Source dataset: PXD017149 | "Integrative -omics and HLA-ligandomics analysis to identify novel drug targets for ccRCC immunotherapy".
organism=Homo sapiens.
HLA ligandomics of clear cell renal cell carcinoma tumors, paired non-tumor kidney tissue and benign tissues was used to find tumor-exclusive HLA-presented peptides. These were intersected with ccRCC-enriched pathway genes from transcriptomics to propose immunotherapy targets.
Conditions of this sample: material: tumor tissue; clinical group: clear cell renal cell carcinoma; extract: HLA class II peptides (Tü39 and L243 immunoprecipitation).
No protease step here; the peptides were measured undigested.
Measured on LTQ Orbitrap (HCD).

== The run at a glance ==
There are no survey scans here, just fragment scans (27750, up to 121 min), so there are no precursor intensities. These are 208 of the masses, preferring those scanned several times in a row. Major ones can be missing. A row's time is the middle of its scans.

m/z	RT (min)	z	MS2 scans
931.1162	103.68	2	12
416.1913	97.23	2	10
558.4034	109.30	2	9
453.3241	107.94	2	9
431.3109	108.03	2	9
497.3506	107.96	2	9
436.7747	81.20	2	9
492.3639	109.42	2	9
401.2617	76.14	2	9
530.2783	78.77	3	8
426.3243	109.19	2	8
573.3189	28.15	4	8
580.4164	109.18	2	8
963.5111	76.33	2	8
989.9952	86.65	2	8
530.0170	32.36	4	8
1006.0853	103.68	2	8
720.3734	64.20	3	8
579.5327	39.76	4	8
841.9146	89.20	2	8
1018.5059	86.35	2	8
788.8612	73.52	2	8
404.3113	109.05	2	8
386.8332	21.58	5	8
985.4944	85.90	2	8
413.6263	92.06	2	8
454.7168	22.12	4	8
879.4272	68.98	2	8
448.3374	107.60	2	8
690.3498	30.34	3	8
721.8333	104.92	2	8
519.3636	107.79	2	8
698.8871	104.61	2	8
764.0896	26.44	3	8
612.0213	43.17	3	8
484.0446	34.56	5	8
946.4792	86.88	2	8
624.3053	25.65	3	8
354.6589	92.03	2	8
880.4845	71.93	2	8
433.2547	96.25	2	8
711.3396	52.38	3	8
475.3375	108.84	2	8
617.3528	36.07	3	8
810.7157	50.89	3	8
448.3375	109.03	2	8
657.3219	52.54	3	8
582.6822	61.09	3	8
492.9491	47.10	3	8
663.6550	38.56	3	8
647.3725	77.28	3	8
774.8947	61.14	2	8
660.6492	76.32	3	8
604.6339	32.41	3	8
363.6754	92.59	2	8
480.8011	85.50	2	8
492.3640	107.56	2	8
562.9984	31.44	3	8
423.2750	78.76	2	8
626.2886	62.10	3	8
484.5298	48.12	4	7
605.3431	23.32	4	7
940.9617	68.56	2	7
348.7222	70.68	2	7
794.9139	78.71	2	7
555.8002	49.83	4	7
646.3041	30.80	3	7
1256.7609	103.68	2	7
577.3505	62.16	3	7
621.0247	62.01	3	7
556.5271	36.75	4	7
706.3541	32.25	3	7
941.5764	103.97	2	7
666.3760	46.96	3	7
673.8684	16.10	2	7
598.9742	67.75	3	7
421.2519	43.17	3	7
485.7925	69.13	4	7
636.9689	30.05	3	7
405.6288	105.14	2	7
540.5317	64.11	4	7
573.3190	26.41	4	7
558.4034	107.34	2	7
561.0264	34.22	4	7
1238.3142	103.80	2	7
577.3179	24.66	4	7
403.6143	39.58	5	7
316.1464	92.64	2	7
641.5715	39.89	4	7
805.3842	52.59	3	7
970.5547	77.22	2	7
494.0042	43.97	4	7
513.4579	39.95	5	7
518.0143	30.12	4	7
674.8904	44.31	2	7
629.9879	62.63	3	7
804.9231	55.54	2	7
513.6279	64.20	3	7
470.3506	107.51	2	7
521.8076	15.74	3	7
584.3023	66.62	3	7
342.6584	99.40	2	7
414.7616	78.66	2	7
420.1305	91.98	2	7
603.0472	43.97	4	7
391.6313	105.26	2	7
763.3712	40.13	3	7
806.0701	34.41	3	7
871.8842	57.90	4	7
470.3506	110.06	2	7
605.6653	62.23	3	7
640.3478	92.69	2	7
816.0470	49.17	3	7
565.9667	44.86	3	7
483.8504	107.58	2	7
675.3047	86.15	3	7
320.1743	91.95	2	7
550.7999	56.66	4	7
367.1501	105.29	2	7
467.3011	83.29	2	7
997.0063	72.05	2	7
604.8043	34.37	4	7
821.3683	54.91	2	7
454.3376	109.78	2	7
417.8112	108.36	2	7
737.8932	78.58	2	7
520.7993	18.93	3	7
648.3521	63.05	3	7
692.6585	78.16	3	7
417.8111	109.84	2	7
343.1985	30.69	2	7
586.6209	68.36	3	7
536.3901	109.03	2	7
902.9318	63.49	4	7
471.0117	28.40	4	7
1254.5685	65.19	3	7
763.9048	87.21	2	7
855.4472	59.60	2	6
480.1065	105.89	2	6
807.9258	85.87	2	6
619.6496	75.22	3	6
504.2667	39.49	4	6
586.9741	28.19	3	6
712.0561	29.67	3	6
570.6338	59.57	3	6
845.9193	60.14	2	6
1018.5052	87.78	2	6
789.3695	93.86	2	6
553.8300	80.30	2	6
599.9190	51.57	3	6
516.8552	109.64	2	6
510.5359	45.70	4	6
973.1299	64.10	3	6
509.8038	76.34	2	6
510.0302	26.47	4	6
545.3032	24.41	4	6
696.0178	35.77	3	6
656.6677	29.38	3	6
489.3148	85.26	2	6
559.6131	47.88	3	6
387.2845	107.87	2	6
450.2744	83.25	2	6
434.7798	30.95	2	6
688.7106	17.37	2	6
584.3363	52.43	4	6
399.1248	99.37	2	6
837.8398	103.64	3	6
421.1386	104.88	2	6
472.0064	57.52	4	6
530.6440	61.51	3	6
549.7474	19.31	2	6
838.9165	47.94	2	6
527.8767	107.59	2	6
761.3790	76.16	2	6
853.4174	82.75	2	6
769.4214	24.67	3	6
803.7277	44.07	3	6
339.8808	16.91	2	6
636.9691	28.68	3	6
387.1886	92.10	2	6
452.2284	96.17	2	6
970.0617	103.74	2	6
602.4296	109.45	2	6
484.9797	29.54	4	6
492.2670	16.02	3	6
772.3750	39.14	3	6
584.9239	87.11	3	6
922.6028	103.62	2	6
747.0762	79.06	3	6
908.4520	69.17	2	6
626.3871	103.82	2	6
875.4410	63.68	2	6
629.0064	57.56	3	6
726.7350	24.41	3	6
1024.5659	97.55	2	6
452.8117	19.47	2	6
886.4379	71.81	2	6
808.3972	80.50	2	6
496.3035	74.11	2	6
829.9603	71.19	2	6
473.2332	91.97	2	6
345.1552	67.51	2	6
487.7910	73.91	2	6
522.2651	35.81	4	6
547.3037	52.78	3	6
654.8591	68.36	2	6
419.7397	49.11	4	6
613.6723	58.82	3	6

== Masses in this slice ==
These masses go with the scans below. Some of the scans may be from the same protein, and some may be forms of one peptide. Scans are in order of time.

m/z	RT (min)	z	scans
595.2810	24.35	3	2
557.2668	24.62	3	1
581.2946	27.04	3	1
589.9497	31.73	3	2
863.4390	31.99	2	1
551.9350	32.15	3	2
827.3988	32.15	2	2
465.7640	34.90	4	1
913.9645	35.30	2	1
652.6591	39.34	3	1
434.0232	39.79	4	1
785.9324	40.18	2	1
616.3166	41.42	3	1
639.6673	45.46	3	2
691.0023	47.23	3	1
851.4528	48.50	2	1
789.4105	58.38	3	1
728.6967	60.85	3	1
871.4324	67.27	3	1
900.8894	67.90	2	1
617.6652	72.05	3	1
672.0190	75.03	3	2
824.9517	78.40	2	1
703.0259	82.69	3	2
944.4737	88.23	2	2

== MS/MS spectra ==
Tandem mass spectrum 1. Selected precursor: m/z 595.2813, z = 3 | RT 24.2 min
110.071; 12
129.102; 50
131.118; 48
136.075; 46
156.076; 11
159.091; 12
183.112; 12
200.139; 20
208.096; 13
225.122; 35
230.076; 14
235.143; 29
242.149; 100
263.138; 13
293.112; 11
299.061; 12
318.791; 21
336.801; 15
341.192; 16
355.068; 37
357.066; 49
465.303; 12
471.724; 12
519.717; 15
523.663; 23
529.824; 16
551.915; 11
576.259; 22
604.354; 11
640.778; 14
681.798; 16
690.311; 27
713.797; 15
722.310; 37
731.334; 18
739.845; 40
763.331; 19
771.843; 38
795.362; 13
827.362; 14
Assignments: 576.259 [y10²⁺], 640.778 [y11²⁺ +E], 722.310 [y12²⁺ +Y], 771.843 [y13²⁺ +V], 242.149 [b2 +IQ], 230.076 [y2-NH3], 690.311 [y12-CH4SO²⁺], 713.797 [y12-NH3²⁺], 739.845 [y13-CH4SO²⁺], 763.331 [y13-NH3²⁺], 827.362 [y14-NH3²⁺], 225.122 [b2-NH3], 136.075 [imm(Y)]
Plausible peptides:
- IQVYEGERAM(ox)TKDNN: fairly high, 90%

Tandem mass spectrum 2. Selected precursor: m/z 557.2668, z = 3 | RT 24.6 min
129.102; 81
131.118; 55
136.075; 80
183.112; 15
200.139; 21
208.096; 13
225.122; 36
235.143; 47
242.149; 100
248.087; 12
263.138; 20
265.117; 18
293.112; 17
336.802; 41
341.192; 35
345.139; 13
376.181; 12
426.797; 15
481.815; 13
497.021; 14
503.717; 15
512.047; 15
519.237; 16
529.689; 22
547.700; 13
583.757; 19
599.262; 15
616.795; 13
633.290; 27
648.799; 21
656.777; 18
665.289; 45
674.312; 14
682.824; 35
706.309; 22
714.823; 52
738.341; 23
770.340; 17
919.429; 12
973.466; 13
Compared with scan 1, the neutral mass is about 114.04 Da lighter. The peaks in common include that scan's b2. Shifted by that mass, divided by the ion's charge: that scan's y10²⁺ to 519.237 (y9²⁺ here), y11²⁺ to 583.757 (y10²⁺ here), y12²⁺ to 665.289 (y11²⁺ here), y13²⁺ to 714.823 (y12²⁺ here).
Assignments: 248.087 [y2 +DN], 376.181 [y3 +K], 519.237 [y9²⁺], 583.757 [y10²⁺ +E], 665.289 [y11²⁺ +Y], 714.823 [y12²⁺ +V], 242.149 [b2 +IQ], 973.466 [y9-CH4SO], 633.290 [y11-CH4SO²⁺], 656.777 [y11-NH3²⁺], 682.824 [y12-CH4SO²⁺], 706.309 [y12-NH3²⁺], 770.340 [y13-NH3²⁺], 225.122 [b2-NH3], 136.075 [imm(Y)]
Plausible peptides:
- IQVYEGERAM(ox)TKDN: fairly high, 90%

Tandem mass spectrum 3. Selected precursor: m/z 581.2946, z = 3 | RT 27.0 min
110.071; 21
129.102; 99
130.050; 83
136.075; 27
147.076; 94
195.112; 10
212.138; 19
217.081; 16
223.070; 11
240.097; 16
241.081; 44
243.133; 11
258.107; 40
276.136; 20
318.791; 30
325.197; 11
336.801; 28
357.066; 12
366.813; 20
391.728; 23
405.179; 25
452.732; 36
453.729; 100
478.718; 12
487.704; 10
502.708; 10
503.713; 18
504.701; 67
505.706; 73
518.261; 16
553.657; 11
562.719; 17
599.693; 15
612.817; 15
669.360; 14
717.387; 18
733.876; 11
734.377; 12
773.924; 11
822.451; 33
Assignments: 147.076 [y1 +Q], 276.136 [b2 +M(ox)K], 405.179 [b3 +E], 518.261 [b4 +L], 717.387 [b6 +KA], 612.817 [b10²⁺], 669.360 [b11²⁺ +L], 733.876 [b12²⁺ +E], 130.050 [y1-NH3], 258.107 [y2-H2O], 212.138 [b2-CH4SO], 136.075 [imm(Y)], 734.377 [b12²⁺ iso1]
Plausible peptides:
- M(ox)KELKAYKSELEEQ: high, 99%

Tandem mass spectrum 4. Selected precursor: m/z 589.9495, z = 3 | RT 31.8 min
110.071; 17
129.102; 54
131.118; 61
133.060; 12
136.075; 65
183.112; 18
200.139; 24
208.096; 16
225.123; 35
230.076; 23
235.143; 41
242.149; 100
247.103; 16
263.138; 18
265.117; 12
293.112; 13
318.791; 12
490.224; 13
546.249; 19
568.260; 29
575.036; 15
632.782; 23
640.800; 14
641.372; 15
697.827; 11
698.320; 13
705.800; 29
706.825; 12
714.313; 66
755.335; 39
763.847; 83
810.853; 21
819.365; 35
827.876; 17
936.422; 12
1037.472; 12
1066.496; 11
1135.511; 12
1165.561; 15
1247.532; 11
Against scan 1, this peptide measures about 16.00 Da lighter. Shared peaks include that scan's b2. Moved by the same mass, divided by the ion's charge: that scan's y10²⁺ to 568.260, y11²⁺ to 632.782, y12²⁺ to 714.313, y13²⁺ to 763.847.
Assignments: 133.060 [y1 +N], 247.103 [y2 +N], 490.224 [y4 +KD], 1135.511 [y10], 568.260 [y10²⁺], 632.782 [y11²⁺ +E], 714.313 [y12²⁺ +Y], 763.847 [y13²⁺ +V], 827.876 [y14²⁺ +Q], 242.149 [b2 +IQ], 230.076 [y2-NH3], 1247.532 [y11-NH3], 705.800 [y12-NH3²⁺], 755.335 [y13-NH3²⁺], 819.365 [y14-NH3²⁺], 225.123 [b2-NH3], 235.143 [internal VY-CO], 263.138 [internal VY], 265.117 [internal YE-CO], 293.112 [internal YE], 136.075 [imm(Y)]
Plausible peptides:
- IQVYEGERAMTKDNN: high, 99%

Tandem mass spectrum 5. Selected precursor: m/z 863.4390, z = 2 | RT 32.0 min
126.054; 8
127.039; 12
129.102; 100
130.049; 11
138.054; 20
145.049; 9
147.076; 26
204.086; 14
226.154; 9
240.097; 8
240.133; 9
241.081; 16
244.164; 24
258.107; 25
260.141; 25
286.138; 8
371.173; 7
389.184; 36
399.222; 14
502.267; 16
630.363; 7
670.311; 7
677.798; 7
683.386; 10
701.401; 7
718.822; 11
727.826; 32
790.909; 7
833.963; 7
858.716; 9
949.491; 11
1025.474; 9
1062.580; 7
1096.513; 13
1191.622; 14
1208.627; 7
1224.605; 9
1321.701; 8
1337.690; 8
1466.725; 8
Relative to scan 3, the neutral mass is about 16.00 Da lighter. Shared peaks include scan 3's y1. Moved by the same mass: that scan's b2 to 260.141, b3 to 389.184, b4 to 502.267, b6 to 701.401.
Assignments: 147.076 [y1 +Q], 1025.474 [y8], 1096.513 [y9 +A], 1224.605 [y10 +K], 1337.690 [y11 +L], 1466.725 [y12 +E], 260.141 [b2 +MK], 389.184 [b3 +E], 502.267 [b4 +L], 630.363 [b5 +K], 701.401 [b6 +A], 1208.627 [b10], 130.049 [y1-NH3], 258.107 [y2-H2O], 371.173 [b3-H2O], 683.386 [b6-H2O]
Plausible peptides:
- MKELKAYKSELEEQ: high, 99%

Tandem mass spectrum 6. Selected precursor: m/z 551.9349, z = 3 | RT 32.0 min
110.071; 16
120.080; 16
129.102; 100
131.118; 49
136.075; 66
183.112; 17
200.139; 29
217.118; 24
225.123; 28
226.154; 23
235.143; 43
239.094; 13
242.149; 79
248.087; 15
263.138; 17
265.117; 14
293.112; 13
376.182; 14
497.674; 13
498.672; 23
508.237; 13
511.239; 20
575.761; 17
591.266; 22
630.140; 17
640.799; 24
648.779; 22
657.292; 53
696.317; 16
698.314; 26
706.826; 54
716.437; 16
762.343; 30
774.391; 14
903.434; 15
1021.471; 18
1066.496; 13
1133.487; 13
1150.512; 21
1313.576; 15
Relative to scan 2, this peptide measures about 16.00 Da lighter. Recurring here: that scan's b2, y2 and y3. Shifted by that mass, divided by the ion's charge: scan 2's y9²⁺ to 511.239, y10²⁺ to 575.761, y11²⁺ to 657.292, y12²⁺ to 706.826.
Assignments: 248.087 [y2 +DN], 376.182 [y3 +K], 1021.471 [y9], 511.239 [y9²⁺], 1150.512 [y10 +E], 575.761 [y10²⁺], 1313.576 [y11 +Y], 657.292 [y11²⁺], 706.826 [y12²⁺ +V], 242.149 [b2 +IQ], 1133.487 [y10-NH3], 648.779 [y11-NH3²⁺], 698.314 [y12-NH3²⁺], 762.343 [y13-NH3²⁺], 225.123 [b2-NH3], 235.143 [internal VY-CO], 263.138 [internal VY], 265.117 [internal YE-CO], 293.112 [internal YE], 136.075 [imm(Y)]
Plausible peptides:
- IQVYEGERAMTKDN: fairly high, 90%

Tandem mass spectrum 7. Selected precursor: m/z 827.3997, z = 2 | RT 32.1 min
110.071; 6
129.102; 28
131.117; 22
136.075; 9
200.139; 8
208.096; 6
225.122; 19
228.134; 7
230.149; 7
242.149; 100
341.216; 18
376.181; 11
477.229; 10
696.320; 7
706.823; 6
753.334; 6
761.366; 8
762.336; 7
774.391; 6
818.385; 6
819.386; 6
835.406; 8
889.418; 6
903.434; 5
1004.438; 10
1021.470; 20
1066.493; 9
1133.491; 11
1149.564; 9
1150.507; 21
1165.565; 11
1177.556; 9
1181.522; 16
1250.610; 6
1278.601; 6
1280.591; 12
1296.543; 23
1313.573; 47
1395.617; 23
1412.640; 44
The same neutral mass as scan 6, at another charge and at about the same time. Shared peaks include that scan's b2, y3, y9, y10, y11 and y12²⁺.
Assignments: 376.181 [y3 +KDN], 477.229 [y4 +T], 835.406 [y7 +RAM], 1021.470 [y9 +GE], 1150.507 [y10 +E], 1313.573 [y11 +Y], 1412.640 [y12 +V], 706.823 [y12²⁺], 242.149 [b2 +IQ], 341.216 [b3 +V], 819.386 [b7], 1177.556 [b10 +RAM], 1278.601 [b11 +T], 761.366 [b13²⁺ +KD], 1004.438 [y9-NH3], 1133.491 [y10-NH3], 1296.543 [y11-NH3], 1395.617 [y12-NH3], 762.336 [y13-NH3²⁺], 225.122 [b2-NH3], 1149.564 [a10], 1250.610 [a11], 818.385 [precursor-H2O²⁺], 200.139 [internal QV-CO], 228.134 [internal QV], 230.149 [internal TK], 136.075 [imm(Y)]
Plausible peptides:
- IQVYEGERAMTKDN: high, 99%

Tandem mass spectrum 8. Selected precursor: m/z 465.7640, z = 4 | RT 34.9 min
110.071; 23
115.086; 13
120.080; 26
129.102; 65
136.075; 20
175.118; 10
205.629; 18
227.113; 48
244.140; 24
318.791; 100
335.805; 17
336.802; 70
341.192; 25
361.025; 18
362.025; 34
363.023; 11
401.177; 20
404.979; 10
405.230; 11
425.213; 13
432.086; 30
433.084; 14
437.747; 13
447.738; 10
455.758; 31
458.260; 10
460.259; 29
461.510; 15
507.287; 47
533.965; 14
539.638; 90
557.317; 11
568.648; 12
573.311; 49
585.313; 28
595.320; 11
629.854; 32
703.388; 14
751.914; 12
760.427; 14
Assignments: 175.118 [y1 +R], 425.213 [y3 +YS], 595.320 [y5 +GL], 460.259 [y8²⁺ +PAR], 760.427 [y13²⁺], 507.287 [y13³⁺], 539.638 [y14³⁺ +P], 404.979 [y14⁴⁺], 244.140 [b2 +SR], 341.192 [b3 +P], 585.313 [b5 +PF], 573.311 [y10-NH3²⁺], 629.854 [y11-NH3²⁺], 703.388 [y12-NH3²⁺], 751.914 [y13-NH3²⁺], 227.113 [b2-NH3], 557.317 [a5], 461.510 [precursor-NH3⁴⁺], 120.080 [imm(F)], 136.075 [imm(Y)], 405.230 [y14⁴⁺ iso1]
Plausible peptides:
- SRPPFLSRPARGLYSR: fairly high, 90%

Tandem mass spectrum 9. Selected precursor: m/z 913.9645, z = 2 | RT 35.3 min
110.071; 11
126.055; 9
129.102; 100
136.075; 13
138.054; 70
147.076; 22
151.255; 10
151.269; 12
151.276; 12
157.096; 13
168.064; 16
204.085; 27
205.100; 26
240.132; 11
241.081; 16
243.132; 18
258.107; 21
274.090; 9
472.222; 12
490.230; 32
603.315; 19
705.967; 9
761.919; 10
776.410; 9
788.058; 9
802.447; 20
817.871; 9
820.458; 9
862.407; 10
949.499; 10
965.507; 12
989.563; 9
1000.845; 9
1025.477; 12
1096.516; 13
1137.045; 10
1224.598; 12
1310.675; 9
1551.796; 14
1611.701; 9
Against scan 5, this peptide measures about 101.05 Da heavier. Shared peaks include scan 5's y1, y8, y9 and y10. Moved by the same mass: scan 5's b3 to 490.230 (b4 here), b4 to 603.315 (b5 here), b6 to 802.447 (b7 here).
Assignments: 147.076 [y1 +Q], 862.407 [y7], 1025.477 [y8 +Y], 1096.516 [y9 +A], 1224.598 [y10 +K], 490.230 [b4], 603.315 [b5 +L], 802.447 [b7 +KA], 965.507 [b8 +Y], 1551.796 [b13], 776.410 [b13²⁺], 258.107 [y2-H2O], 472.222 [b4-H2O], 205.100 [a2], 136.075 [imm(Y)]
Plausible peptides:
- TMKELKAYKSELEEQ: high, 99%

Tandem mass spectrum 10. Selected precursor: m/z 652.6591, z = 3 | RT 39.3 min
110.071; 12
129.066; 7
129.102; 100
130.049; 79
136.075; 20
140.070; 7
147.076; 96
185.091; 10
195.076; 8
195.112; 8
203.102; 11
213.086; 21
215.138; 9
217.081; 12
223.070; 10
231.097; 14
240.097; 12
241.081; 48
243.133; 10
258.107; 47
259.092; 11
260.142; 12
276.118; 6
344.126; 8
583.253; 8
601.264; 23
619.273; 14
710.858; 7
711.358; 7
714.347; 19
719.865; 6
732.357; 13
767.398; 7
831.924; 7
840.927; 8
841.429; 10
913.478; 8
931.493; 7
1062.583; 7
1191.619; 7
Against scan 9, the neutral mass is about 129.04 Da heavier. Recurring here: scan 9's y1. Shifted by that mass, divided by the ion's charge: scan 9's b4 to 619.273 (b5 here), b5 to 732.357 (b6 here), b7 to 931.493 (b8 here), b13²⁺ to 840.927 (b14²⁺ here).
Assignments: 147.076 [y1 +Q], 276.118 [y2 +E], 231.097 [b2 +ET], 619.273 [b5 +MKE], 732.357 [b6 +L], 931.493 [b8 +KA], 719.865 [b12²⁺], 840.927 [b14²⁺ +LE], 129.066 [y1-H2O], 130.049 [y1-NH3], 258.107 [y2-H2O], 259.092 [y2-NH3], 213.086 [b2-H2O], 344.126 [b3-H2O], 601.264 [b5-H2O], 714.347 [b6-H2O], 913.478 [b8-H2O], 710.858 [b12-H2O²⁺], 767.398 [b13-H2O²⁺], 831.924 [b14-H2O²⁺], 203.102 [a2], 215.138 [internal EL-CO], 217.081 [internal SE], 243.133 [internal EL], 260.142 [internal MK], 136.075 [imm(Y)], 711.358 [b12-H2O²⁺ iso1], 841.429 [b14²⁺ iso1]
Plausible peptides:
- ETMKELKAYKSELEEQ: fairly high, 90%

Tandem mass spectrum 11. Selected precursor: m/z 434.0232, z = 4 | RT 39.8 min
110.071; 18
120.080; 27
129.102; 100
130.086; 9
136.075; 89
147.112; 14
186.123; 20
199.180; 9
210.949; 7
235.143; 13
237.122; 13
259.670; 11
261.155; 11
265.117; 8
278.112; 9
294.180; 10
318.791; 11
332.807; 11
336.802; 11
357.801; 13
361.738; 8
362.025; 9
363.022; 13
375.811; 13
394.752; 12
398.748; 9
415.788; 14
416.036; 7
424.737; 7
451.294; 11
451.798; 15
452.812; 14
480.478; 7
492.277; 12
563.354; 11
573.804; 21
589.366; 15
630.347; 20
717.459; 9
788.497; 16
Assignments: 147.112 [y1 +K], 261.155 [y2 +N], 589.366 [y5 +SLK], 717.459 [y6 +K], 788.497 [y7 +A], 394.752 [y7²⁺], 451.294 [y8²⁺ +I], 492.277 [b4], 129.102 [y1-H2O], 130.086 [y1-NH3], 563.354 [y10-NH3²⁺], 136.075 [imm(Y)]
Plausible peptides:
- VKTYVQIIAKSLKNK: high, 99%

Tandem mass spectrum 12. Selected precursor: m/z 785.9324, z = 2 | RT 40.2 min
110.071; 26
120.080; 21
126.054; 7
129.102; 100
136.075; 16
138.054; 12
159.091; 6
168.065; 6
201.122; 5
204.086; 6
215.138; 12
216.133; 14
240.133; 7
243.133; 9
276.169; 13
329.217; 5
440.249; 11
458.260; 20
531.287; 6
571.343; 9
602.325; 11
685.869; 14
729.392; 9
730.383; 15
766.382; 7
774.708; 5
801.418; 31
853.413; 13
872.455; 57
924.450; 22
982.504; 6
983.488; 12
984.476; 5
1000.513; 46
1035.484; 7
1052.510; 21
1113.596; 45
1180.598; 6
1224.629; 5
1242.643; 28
Assignments: 531.287 [y5], 602.325 [y6 +A], 730.383 [y7 +Q], 801.418 [y8 +A], 872.455 [y9 +A], 1000.513 [y10 +Q], 1113.596 [y11 +L], 1242.643 [y12 +E], 685.869 [y13²⁺ +K], 729.392 [y14²⁺ +S], 201.122 [b2 +LS], 329.217 [b3 +K], 458.260 [b4 +E], 571.343 [b5 +L], 982.504 [y10-H2O], 983.488 [y10-NH3], 1224.629 [y12-H2O], 440.249 [b4-H2O], 216.133 [internal SK]
Plausible peptides:
- LSKELQAAQARLGAD: high, 99%
Probably mixed in: EIFKQASAFSRASQ [z=2] - 243.133 [b2], 766.382 [y7], 853.413 [y8], 924.450 [y9], 1052.510 [y10], 1180.598 [y11]

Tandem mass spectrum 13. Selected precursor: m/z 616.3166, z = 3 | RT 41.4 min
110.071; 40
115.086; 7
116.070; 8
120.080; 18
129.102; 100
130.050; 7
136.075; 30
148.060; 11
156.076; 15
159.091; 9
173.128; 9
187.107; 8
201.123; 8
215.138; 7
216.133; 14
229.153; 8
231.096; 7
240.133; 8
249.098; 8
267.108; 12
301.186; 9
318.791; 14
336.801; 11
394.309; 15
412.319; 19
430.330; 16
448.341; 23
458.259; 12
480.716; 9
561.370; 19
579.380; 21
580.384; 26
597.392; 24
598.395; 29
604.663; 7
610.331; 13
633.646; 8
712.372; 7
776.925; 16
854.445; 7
Assignments: 148.060 [y1 +E], 201.123 [b2 +LS], 458.259 [b4 +KE], 776.925 [b15²⁺], 130.050 [y1-H2O], 231.096 [y2-CH4SO], 173.128 [a2]
Plausible peptides:
- LSKELQAAQARLGADM(ox)E: fairly high, 90%

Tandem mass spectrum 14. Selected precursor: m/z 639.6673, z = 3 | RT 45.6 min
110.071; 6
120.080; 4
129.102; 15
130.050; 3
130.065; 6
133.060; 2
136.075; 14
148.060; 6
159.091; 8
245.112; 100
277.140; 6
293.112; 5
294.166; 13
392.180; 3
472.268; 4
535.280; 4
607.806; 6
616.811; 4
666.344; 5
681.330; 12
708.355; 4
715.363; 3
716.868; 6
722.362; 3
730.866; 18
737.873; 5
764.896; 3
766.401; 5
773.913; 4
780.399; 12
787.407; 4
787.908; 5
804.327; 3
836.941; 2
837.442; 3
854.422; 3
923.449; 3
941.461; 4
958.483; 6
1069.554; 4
Assignments: 148.060 [y1 +E], 245.112 [y2 +P], 294.166 [b2 +HR], 666.344 [b5 +PQF], 854.422 [b7 +ST], 941.461 [b8 +S], 1069.554 [b9 +K], 535.280 [b9²⁺], 616.811 [b10²⁺ +Y], 681.330 [b11²⁺ +E], 730.866 [b12²⁺ +V], 780.399 [b13²⁺ +V], 836.941 [b14²⁺ +I], 130.050 [y1-H2O], 277.140 [b2-NH3], 923.449 [b8-H2O], 607.806 [b10-H2O²⁺], 293.112 [internal YE], 392.180 [internal YEV], 110.071 [imm(H)], 120.080 [imm(F)], 136.075 [imm(Y)], 837.442 [b14²⁺ iso1]
Plausible peptides:
- HRPQFSTSKYEVVIPE: high, 99%

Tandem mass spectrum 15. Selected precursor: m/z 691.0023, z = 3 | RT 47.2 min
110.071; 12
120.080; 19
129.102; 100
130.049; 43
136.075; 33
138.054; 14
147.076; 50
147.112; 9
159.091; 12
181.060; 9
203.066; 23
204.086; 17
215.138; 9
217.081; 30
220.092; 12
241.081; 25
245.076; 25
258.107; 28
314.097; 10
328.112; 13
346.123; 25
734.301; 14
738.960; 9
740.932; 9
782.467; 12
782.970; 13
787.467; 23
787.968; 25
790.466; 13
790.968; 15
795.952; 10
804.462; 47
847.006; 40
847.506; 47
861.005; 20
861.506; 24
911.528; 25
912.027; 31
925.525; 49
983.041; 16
Compared with scan 10, this peptide measures about 115.03 Da heavier. Shared peaks include scan 10's y1. Moved by the same mass: that scan's b2 to 346.123 (b3 here), b5 to 734.301 (b6 here).
Assignments: 147.076 [y1 +Q], 245.076 [b2 +DE], 346.123 [b3 +T], 734.301 [b6 +MKE], 130.049 [y1-NH3], 258.107 [y2-H2O], 328.112 [b3-H2O], 217.081 [a2], 136.075 [imm(Y)]
Plausible peptides:
- DETMKELKAYKSELEEQ: fairly high, 90%

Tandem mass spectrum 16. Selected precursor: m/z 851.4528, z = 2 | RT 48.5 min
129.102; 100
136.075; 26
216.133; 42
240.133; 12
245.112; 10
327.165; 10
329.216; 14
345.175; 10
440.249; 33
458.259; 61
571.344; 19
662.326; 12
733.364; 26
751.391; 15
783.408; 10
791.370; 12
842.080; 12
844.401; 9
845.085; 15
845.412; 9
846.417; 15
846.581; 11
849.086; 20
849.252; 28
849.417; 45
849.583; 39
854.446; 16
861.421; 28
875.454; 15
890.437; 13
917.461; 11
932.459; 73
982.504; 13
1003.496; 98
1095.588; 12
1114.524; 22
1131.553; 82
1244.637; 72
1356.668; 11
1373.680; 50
Against scan 12, this peptide measures about 131.04 Da heavier. Recurring here: that scan's b3, b4 and b5. Moved by the same mass: that scan's y5 to 662.326 (y6 here), y6 to 733.364 (y7 here), y7 to 861.421 (y8 here), y8 to 932.459 (y9 here), y9 to 1003.496 (y10 here).
Assignments: 662.326 [y6], 733.364 [y7 +A], 861.421 [y8 +Q], 932.459 [y9 +A], 1003.496 [y10 +A], 1131.553 [y11 +Q], 1244.637 [y12 +L], 1373.680 [y13 +E], 751.391 [y14²⁺ +K], 329.216 [b3 +LSK], 458.259 [b4 +E], 571.344 [b5 +L], 844.401 [y8-NH3], 1114.524 [y11-NH3], 440.249 [b4-H2O], 216.133 [internal SK], 327.165 [internal SKE-H2O], 345.175 [internal SKE], 845.412 [y8-NH3 iso1]
Plausible peptides:
- LSKELQAAQARLGADM: high, 99%

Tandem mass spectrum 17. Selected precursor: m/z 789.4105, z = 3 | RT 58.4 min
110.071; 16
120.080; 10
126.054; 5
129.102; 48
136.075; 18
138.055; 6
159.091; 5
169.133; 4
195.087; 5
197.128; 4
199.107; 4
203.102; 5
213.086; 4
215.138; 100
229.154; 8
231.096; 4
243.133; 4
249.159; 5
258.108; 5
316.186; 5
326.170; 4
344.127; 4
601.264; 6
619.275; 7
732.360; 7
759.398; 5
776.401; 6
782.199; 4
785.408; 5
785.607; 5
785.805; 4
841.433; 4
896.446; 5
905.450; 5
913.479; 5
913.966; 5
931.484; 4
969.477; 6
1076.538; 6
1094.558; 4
Compared with scan 10, this peptide measures about 410.25 Da heavier. Shared peaks include that scan's b2, b5, b6 and b8.
Assignments: 215.138 [y2 +PV], 316.186 [y3 +T], 231.096 [b2 +ET], 619.275 [b5 +MKE], 732.360 [b6 +L], 931.484 [b8 +KA], 1094.558 [b9 +Y], 776.401 [b13²⁺], 905.450 [b15²⁺ +EE], 969.477 [b16²⁺ +Q], 1076.538 [b18²⁺ +LT], 197.128 [y2-H2O], 213.086 [b2-H2O], 344.127 [b3-H2O], 601.264 [b5-H2O], 913.479 [b8-H2O], 896.446 [b15-H2O²⁺], 203.102 [a2], 199.107 [internal TP], 243.133 [internal EL], 258.108 [internal EQ], 136.075 [imm(Y)]
Plausible peptides:
- ETMKELKAYKSELEEQLTPV: high, 99%

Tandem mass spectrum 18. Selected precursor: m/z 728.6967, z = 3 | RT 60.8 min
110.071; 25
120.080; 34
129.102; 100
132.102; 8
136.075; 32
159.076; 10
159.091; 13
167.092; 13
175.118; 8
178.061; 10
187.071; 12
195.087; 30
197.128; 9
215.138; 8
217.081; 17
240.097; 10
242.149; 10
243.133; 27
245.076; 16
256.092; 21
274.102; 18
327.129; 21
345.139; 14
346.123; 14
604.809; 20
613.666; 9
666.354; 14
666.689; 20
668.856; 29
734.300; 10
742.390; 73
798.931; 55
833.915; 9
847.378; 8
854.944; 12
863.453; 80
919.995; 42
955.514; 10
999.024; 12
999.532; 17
Against scan 15, this peptide measures about 113.08 Da heavier. The peaks in common include scan 15's b2, b3 and b6.
Assignments: 132.102 [y1 +L], 245.076 [b2 +DE], 346.123 [b3 +T], 734.300 [b6 +MKE], 847.378 [b7 +L], 833.915 [b14²⁺], 242.149 [y2-H2O], 243.133 [y2-NH3], 217.081 [a2], 136.075 [imm(Y)]
Plausible peptides:
- DETMKELKAYKSELEEQL: fairly high, 90%

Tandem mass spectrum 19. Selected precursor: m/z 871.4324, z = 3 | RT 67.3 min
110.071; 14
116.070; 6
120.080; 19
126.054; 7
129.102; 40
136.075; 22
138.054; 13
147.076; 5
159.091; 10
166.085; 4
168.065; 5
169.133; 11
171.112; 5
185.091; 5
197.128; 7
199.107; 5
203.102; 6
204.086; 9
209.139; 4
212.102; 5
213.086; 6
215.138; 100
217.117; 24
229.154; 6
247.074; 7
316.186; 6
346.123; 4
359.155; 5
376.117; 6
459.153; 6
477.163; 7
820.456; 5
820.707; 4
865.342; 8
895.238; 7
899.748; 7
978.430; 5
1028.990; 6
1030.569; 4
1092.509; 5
Against scan 17, the neutral mass is about 246.07 Da heavier. The peaks in common include scan 17's y2 and y3. Shifted by that mass, divided by the ion's charge: scan 17's b2 to 477.163 (b4 here), b5 to 865.342 (b7 here), b6 to 978.430 (b8 here), b16²⁺ to 1092.509 (b18²⁺ here).
Assignments: 215.138 [y2 +PV], 316.186 [y3 +T], 247.074 [b2 +MD], 376.117 [b3 +E], 477.163 [b4 +T], 865.342 [b7 +MKE], 978.430 [b8 +L], 1092.509 [b18²⁺], 197.128 [y2-H2O], 459.153 [b4-H2O], 346.123 [internal DET], 136.075 [imm(Y)]
Plausible peptides:
- MDETMKELKAYKSELEEQLTPV: fairly high, 90%

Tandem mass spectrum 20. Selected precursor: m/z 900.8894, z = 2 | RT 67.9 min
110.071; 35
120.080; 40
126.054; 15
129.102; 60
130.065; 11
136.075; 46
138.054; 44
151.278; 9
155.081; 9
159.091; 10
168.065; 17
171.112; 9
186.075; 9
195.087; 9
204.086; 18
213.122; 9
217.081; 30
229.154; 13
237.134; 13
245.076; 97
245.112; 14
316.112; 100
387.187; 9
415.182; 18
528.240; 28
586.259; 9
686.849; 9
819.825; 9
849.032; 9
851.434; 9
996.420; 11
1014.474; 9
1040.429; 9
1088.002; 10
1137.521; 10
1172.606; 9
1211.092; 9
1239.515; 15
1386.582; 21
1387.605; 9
Assignments: 528.240 [y5], 1040.429 [y9], 1239.515 [y11 +AQ], 1386.582 [y12 +F], 245.076 [b2 +DE], 316.112 [b3 +A], 415.182 [b4 +V], 217.081 [a2], 387.187 [a4], 171.112 [internal AV], 237.134 [internal HV], 110.071 [imm(H)], 120.080 [imm(F)], 136.075 [imm(Y)]
Plausible peptides:
- DEAVFAQYDSFHVDSA: fairly high, 90%

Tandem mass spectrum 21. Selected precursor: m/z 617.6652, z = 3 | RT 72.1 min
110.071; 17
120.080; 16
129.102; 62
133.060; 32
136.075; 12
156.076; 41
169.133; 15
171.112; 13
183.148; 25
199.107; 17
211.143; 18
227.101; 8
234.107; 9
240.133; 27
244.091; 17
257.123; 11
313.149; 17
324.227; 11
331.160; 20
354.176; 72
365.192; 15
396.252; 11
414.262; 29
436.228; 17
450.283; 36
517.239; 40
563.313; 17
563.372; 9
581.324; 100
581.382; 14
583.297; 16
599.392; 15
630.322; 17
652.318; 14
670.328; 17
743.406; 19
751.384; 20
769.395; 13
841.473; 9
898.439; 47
Assignments: 156.076 [y1 +H], 257.123 [y2 +T], 354.176 [y3 +P], 517.239 [y4 +Y], 630.322 [y5 +I], 743.406 [y6 +L], 365.192 [b3 +NLH], 436.228 [b4 +A], 583.297 [b5 +F], 670.328 [b6 +S], 769.395 [b7 +V], 898.439 [b8 +E], 652.318 [b6-H2O], 751.384 [b7-H2O], 171.112 [internal PT-CO], 183.148 [internal PL-CO], 199.107 [internal PT], 211.143 [internal PL], 227.101 [internal EP], 324.227 [internal PLL], 110.071 [imm(H)], 120.080 [imm(F)], 136.075 [imm(Y)]
Plausible peptides:
- NLHAFSVEPLLIYPTH: high, 99%

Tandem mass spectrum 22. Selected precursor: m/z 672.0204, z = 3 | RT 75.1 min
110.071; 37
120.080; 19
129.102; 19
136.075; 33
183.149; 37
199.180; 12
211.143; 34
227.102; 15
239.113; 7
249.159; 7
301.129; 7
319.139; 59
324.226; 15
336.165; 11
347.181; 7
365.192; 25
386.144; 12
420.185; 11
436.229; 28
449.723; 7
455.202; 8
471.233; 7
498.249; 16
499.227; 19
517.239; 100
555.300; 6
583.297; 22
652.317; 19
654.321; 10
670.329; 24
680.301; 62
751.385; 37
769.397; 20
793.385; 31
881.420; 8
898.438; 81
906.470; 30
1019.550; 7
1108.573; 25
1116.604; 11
Compared with scan 21, the neutral mass is about 163.07 Da heavier. Recurring here: that scan's b3, b4, b5, b6, b7 and b8. Shifted by that mass: scan 21's y1 to 319.139 (y2 here), y2 to 420.185 (y3 here), y3 to 517.239 (y4 here), y4 to 680.301 (y5 here), y5 to 793.385 (y6 here).
Assignments: 319.139 [y2 +HY], 420.185 [y3 +T], 517.239 [y4 +P], 680.301 [y5 +Y], 793.385 [y6 +I], 906.470 [y7 +L], 1019.550 [y8 +L], 1116.604 [y9 +P], 365.192 [b3 +NLH], 436.229 [b4 +A], 583.297 [b5 +F], 670.329 [b6 +S], 769.397 [b7 +V], 898.438 [b8 +E], 449.723 [b8²⁺], 498.249 [b9²⁺ +P], 1108.573 [b10 +L], 301.129 [y2-H2O], 499.227 [y4-H2O], 347.181 [b3-H2O], 652.317 [b6-H2O], 751.385 [b7-H2O], 881.420 [b8-NH3], 555.300 [a5], 183.149 [internal PL-CO], 211.143 [internal PL], 227.102 [internal EP], 239.113 [internal TH], 324.226 [internal PLL], 336.165 [internal PTH], 110.071 [imm(H)], 120.080 [imm(F)], 136.075 [imm(Y)]
Plausible peptides:
- NLHAFSVEPLLIYPTHY: high, 99%

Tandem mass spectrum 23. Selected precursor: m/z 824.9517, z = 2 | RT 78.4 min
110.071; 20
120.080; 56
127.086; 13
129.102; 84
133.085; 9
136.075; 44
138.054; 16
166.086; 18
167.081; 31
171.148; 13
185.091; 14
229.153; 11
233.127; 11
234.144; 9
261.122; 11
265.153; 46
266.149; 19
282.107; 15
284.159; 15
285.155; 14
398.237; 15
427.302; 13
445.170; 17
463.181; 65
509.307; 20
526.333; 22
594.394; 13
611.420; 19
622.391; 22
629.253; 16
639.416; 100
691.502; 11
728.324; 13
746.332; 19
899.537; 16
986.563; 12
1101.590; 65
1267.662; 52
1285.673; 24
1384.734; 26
Assignments: 166.086 [y1 +F], 265.153 [y2 +V], 526.333 [b5], 639.416 [b6 +L], 899.537 [b8 +PY], 986.563 [b9 +S], 1101.590 [b10 +D], 1285.673 [b12 +PS], 1384.734 [b13 +V], 509.307 [b5-NH3], 622.391 [b6-NH3], 1267.662 [b12-H2O], 611.420 [a6], 167.081 [internal PS-H2O], 185.091 [internal PS], 233.127 [internal PY-CO], 261.122 [internal PY], 266.149 [internal PSV-H2O], 284.159 [internal PSV], 285.155 [internal LGN], 398.237 [internal LGNL], 463.181 [internal PYSD], 120.080 [imm(F)], 136.075 [imm(Y)]
Plausible peptides:
- KLGNLLPYSDPSVVF: high, 99%

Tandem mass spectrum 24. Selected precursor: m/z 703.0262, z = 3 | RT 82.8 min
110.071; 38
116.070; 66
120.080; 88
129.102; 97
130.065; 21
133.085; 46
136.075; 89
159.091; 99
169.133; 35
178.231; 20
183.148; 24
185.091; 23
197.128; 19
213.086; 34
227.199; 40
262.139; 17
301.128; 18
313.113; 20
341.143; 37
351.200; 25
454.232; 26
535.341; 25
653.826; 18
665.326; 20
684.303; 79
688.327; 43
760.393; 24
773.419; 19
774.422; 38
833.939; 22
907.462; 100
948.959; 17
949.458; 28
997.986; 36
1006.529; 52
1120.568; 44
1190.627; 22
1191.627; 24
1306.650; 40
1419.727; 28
Assignments: 262.139 [y2 +KD], 760.393 [y6], 907.462 [y7 +F], 1006.529 [y8 +V], 1120.568 [y9 +N], 1306.650 [y10 +W], 653.826 [y10²⁺], 1419.727 [y11 +L], 948.959 [y15²⁺], 665.326 [y16³⁺ +P], 454.232 [b4], 688.327 [b6 +SF], 183.148 [a2], 341.143 [internal PDQ], 120.080 [imm(F)], 159.091 [imm(W)], 949.458 [y15²⁺ iso1]
Plausible peptides:
- LPDQSFLWNVFQRVDKD: high, 99%

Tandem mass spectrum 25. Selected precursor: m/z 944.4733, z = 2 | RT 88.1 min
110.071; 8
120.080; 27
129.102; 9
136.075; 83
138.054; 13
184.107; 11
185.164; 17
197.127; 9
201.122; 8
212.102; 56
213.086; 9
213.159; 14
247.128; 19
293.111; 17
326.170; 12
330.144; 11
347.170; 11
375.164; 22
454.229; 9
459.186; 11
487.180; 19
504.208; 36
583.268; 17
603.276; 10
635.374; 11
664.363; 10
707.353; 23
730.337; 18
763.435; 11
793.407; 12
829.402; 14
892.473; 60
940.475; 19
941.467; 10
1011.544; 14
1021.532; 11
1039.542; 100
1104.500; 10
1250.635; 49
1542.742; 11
Assignments: 247.128 [y2 +ID], 197.127 [b2 +VP], 635.374 [b6], 763.435 [b7 +Q], 892.473 [b8 +E], 1039.542 [b9 +F], 1250.635 [b11 +PN], 1542.742 [b13 +YE], 1021.532 [b9-H2O], 1011.544 [a9], 184.107 [internal PN-CO], 185.164 [internal VI-CO], 212.102 [internal PN], 213.086 [internal PD], 213.159 [internal VI], 293.111 [internal YE], 326.170 [internal LPD], 375.164 [internal PNY], 454.229 [internal PDIQ], 504.208 [internal PNYE], 583.268 [internal PDIQE], 603.276 [internal PNYEV], 664.363 [internal PLPDIQ], 730.337 [internal PDIQEF], 120.080 [imm(F)], 136.075 [imm(Y)]
Plausible peptides:
- VPLPDIQEFPNYEVID: high, 99%

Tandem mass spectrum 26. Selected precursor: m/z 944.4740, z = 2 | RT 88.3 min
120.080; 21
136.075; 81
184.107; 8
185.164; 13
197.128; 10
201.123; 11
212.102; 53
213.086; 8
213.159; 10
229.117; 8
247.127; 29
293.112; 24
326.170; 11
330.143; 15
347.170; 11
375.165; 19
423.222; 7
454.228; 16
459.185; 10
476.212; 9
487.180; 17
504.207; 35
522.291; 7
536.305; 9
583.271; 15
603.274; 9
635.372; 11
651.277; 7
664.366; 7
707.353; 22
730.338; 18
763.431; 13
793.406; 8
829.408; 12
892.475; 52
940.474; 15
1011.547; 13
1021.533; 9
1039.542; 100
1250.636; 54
Same precursor as scan 25 and at about the same time. Recurring here: scan 25's b2, b6, b7, b8, b9, b11 and y2.
Assignments: 247.127 [y2 +ID], 197.128 [b2 +VP], 522.291 [b5 +LPD], 635.372 [b6 +I], 763.431 [b7 +Q], 892.475 [b8 +E], 1039.542 [b9 +F], 1250.636 [b11 +PN], 229.117 [y2-H2O], 1021.533 [b9-H2O], 1011.547 [a9], 184.107 [internal PN-CO], 185.164 [internal VI-CO], 212.102 [internal PN], 213.086 [internal PD], 213.159 [internal VI], 293.112 [internal YE], 326.170 [internal LPD], 375.165 [internal PNY], 423.222 [internal PLPD], 454.228 [internal PDIQ], 504.207 [internal PNYE], 536.305 [internal PLPDI], 583.271 [internal PDIQE], 603.274 [internal PNYEV], 664.366 [internal PLPDIQ], 730.338 [internal PDIQEF], 120.080 [imm(F)], 136.075 [imm(Y)]
Plausible peptides:
- VPLPDIQEFPNYEVID: high, 99%

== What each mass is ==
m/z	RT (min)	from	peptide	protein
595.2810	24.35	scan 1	IQVYEGERAM(ox)TKDNN	HSPA1L (or a close relative)
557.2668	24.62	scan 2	IQVYEGERAM(ox)TKDN	HSPA1L (or a close relative)
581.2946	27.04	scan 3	M(ox)KELKAYKSELEEQ	APOE
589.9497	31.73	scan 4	IQVYEGERAMTKDNN	HSPA1L (or a close relative)
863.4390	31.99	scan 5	MKELKAYKSELEEQ	APOE
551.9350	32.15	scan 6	IQVYEGERAMTKDN	HSPA1L (or a close relative)
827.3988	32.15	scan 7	IQVYEGERAMTKDN	HSPA1L (or a close relative)
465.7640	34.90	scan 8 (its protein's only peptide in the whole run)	SRPPFLSRPARGLYSR	PKN1 (rests on one peptide)
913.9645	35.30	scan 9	TMKELKAYKSELEEQ	APOE
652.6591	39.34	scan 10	ETMKELKAYKSELEEQ	APOE
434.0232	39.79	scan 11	VKTYVQIIAKSLKNK	ABCA1
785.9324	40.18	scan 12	LSKELQAAQARLGAD	APOE
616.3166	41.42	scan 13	LSKELQAAQARLGADM(ox)E	APOE
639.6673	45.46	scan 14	HRPQFSTSKYEVVIPE	FAT1
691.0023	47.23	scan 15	DETMKELKAYKSELEEQ	APOE
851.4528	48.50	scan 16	LSKELQAAQARLGADM	APOE
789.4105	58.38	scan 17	ETMKELKAYKSELEEQLTPV	APOE
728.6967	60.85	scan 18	DETMKELKAYKSELEEQL	APOE
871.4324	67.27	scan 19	MDETMKELKAYKSELEEQLTPV	APOE
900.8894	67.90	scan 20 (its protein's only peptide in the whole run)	DEAVFAQYDSFHVDSA	TNXB (rests on one peptide)
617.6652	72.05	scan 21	NLHAFSVEPLLIYPTH	COLGALT1
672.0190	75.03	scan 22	NLHAFSVEPLLIYPTHY	COLGALT1
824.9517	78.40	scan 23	KLGNLLPYSDPSVVF	ABCA1
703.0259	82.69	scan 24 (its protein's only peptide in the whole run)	LPDQSFLWNVFQRVDKD	PDCD6 (rests on one peptide)
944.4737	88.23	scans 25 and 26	VPLPDIQEFPNYEVID	FAT1

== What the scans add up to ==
- Scans 1, 2, 4, 6 and 7: 2 peptides of Heat shock 70 kDa protein 1-like (HSPA1L, P34931). These scans cover residues 442-456 of its 641 residues. Each could also come from a close relative.
- Scans 3, 5, 9, 10, 12, 13, 15, 16, 17, 18 and 19: 10 peptides of Apolipoprotein E (APOE, P02649). These scans cover residues 82-103 and 111-127 of its 317 residues.
- Scans 11 and 23: 2 peptides of Phospholipid-transporting ATPase ABCA1 (ABCA1, O95477). These scans cover residues 705-719 and 1510-1524 of its 2261 residues.
- Scans 14, 25 and 26: 2 peptides of Protocadherin Fat 1 (FAT1, Q14517). These scans cover residues 1452-1467 and 4392-4407 of its 4588 residues.
- Scans 21 and 22: 2 peptides of Procollagen galactosyltransferase 1 (COLGALT1, Q8NBJ5). These scans cover residues 545-561 of its 622 residues.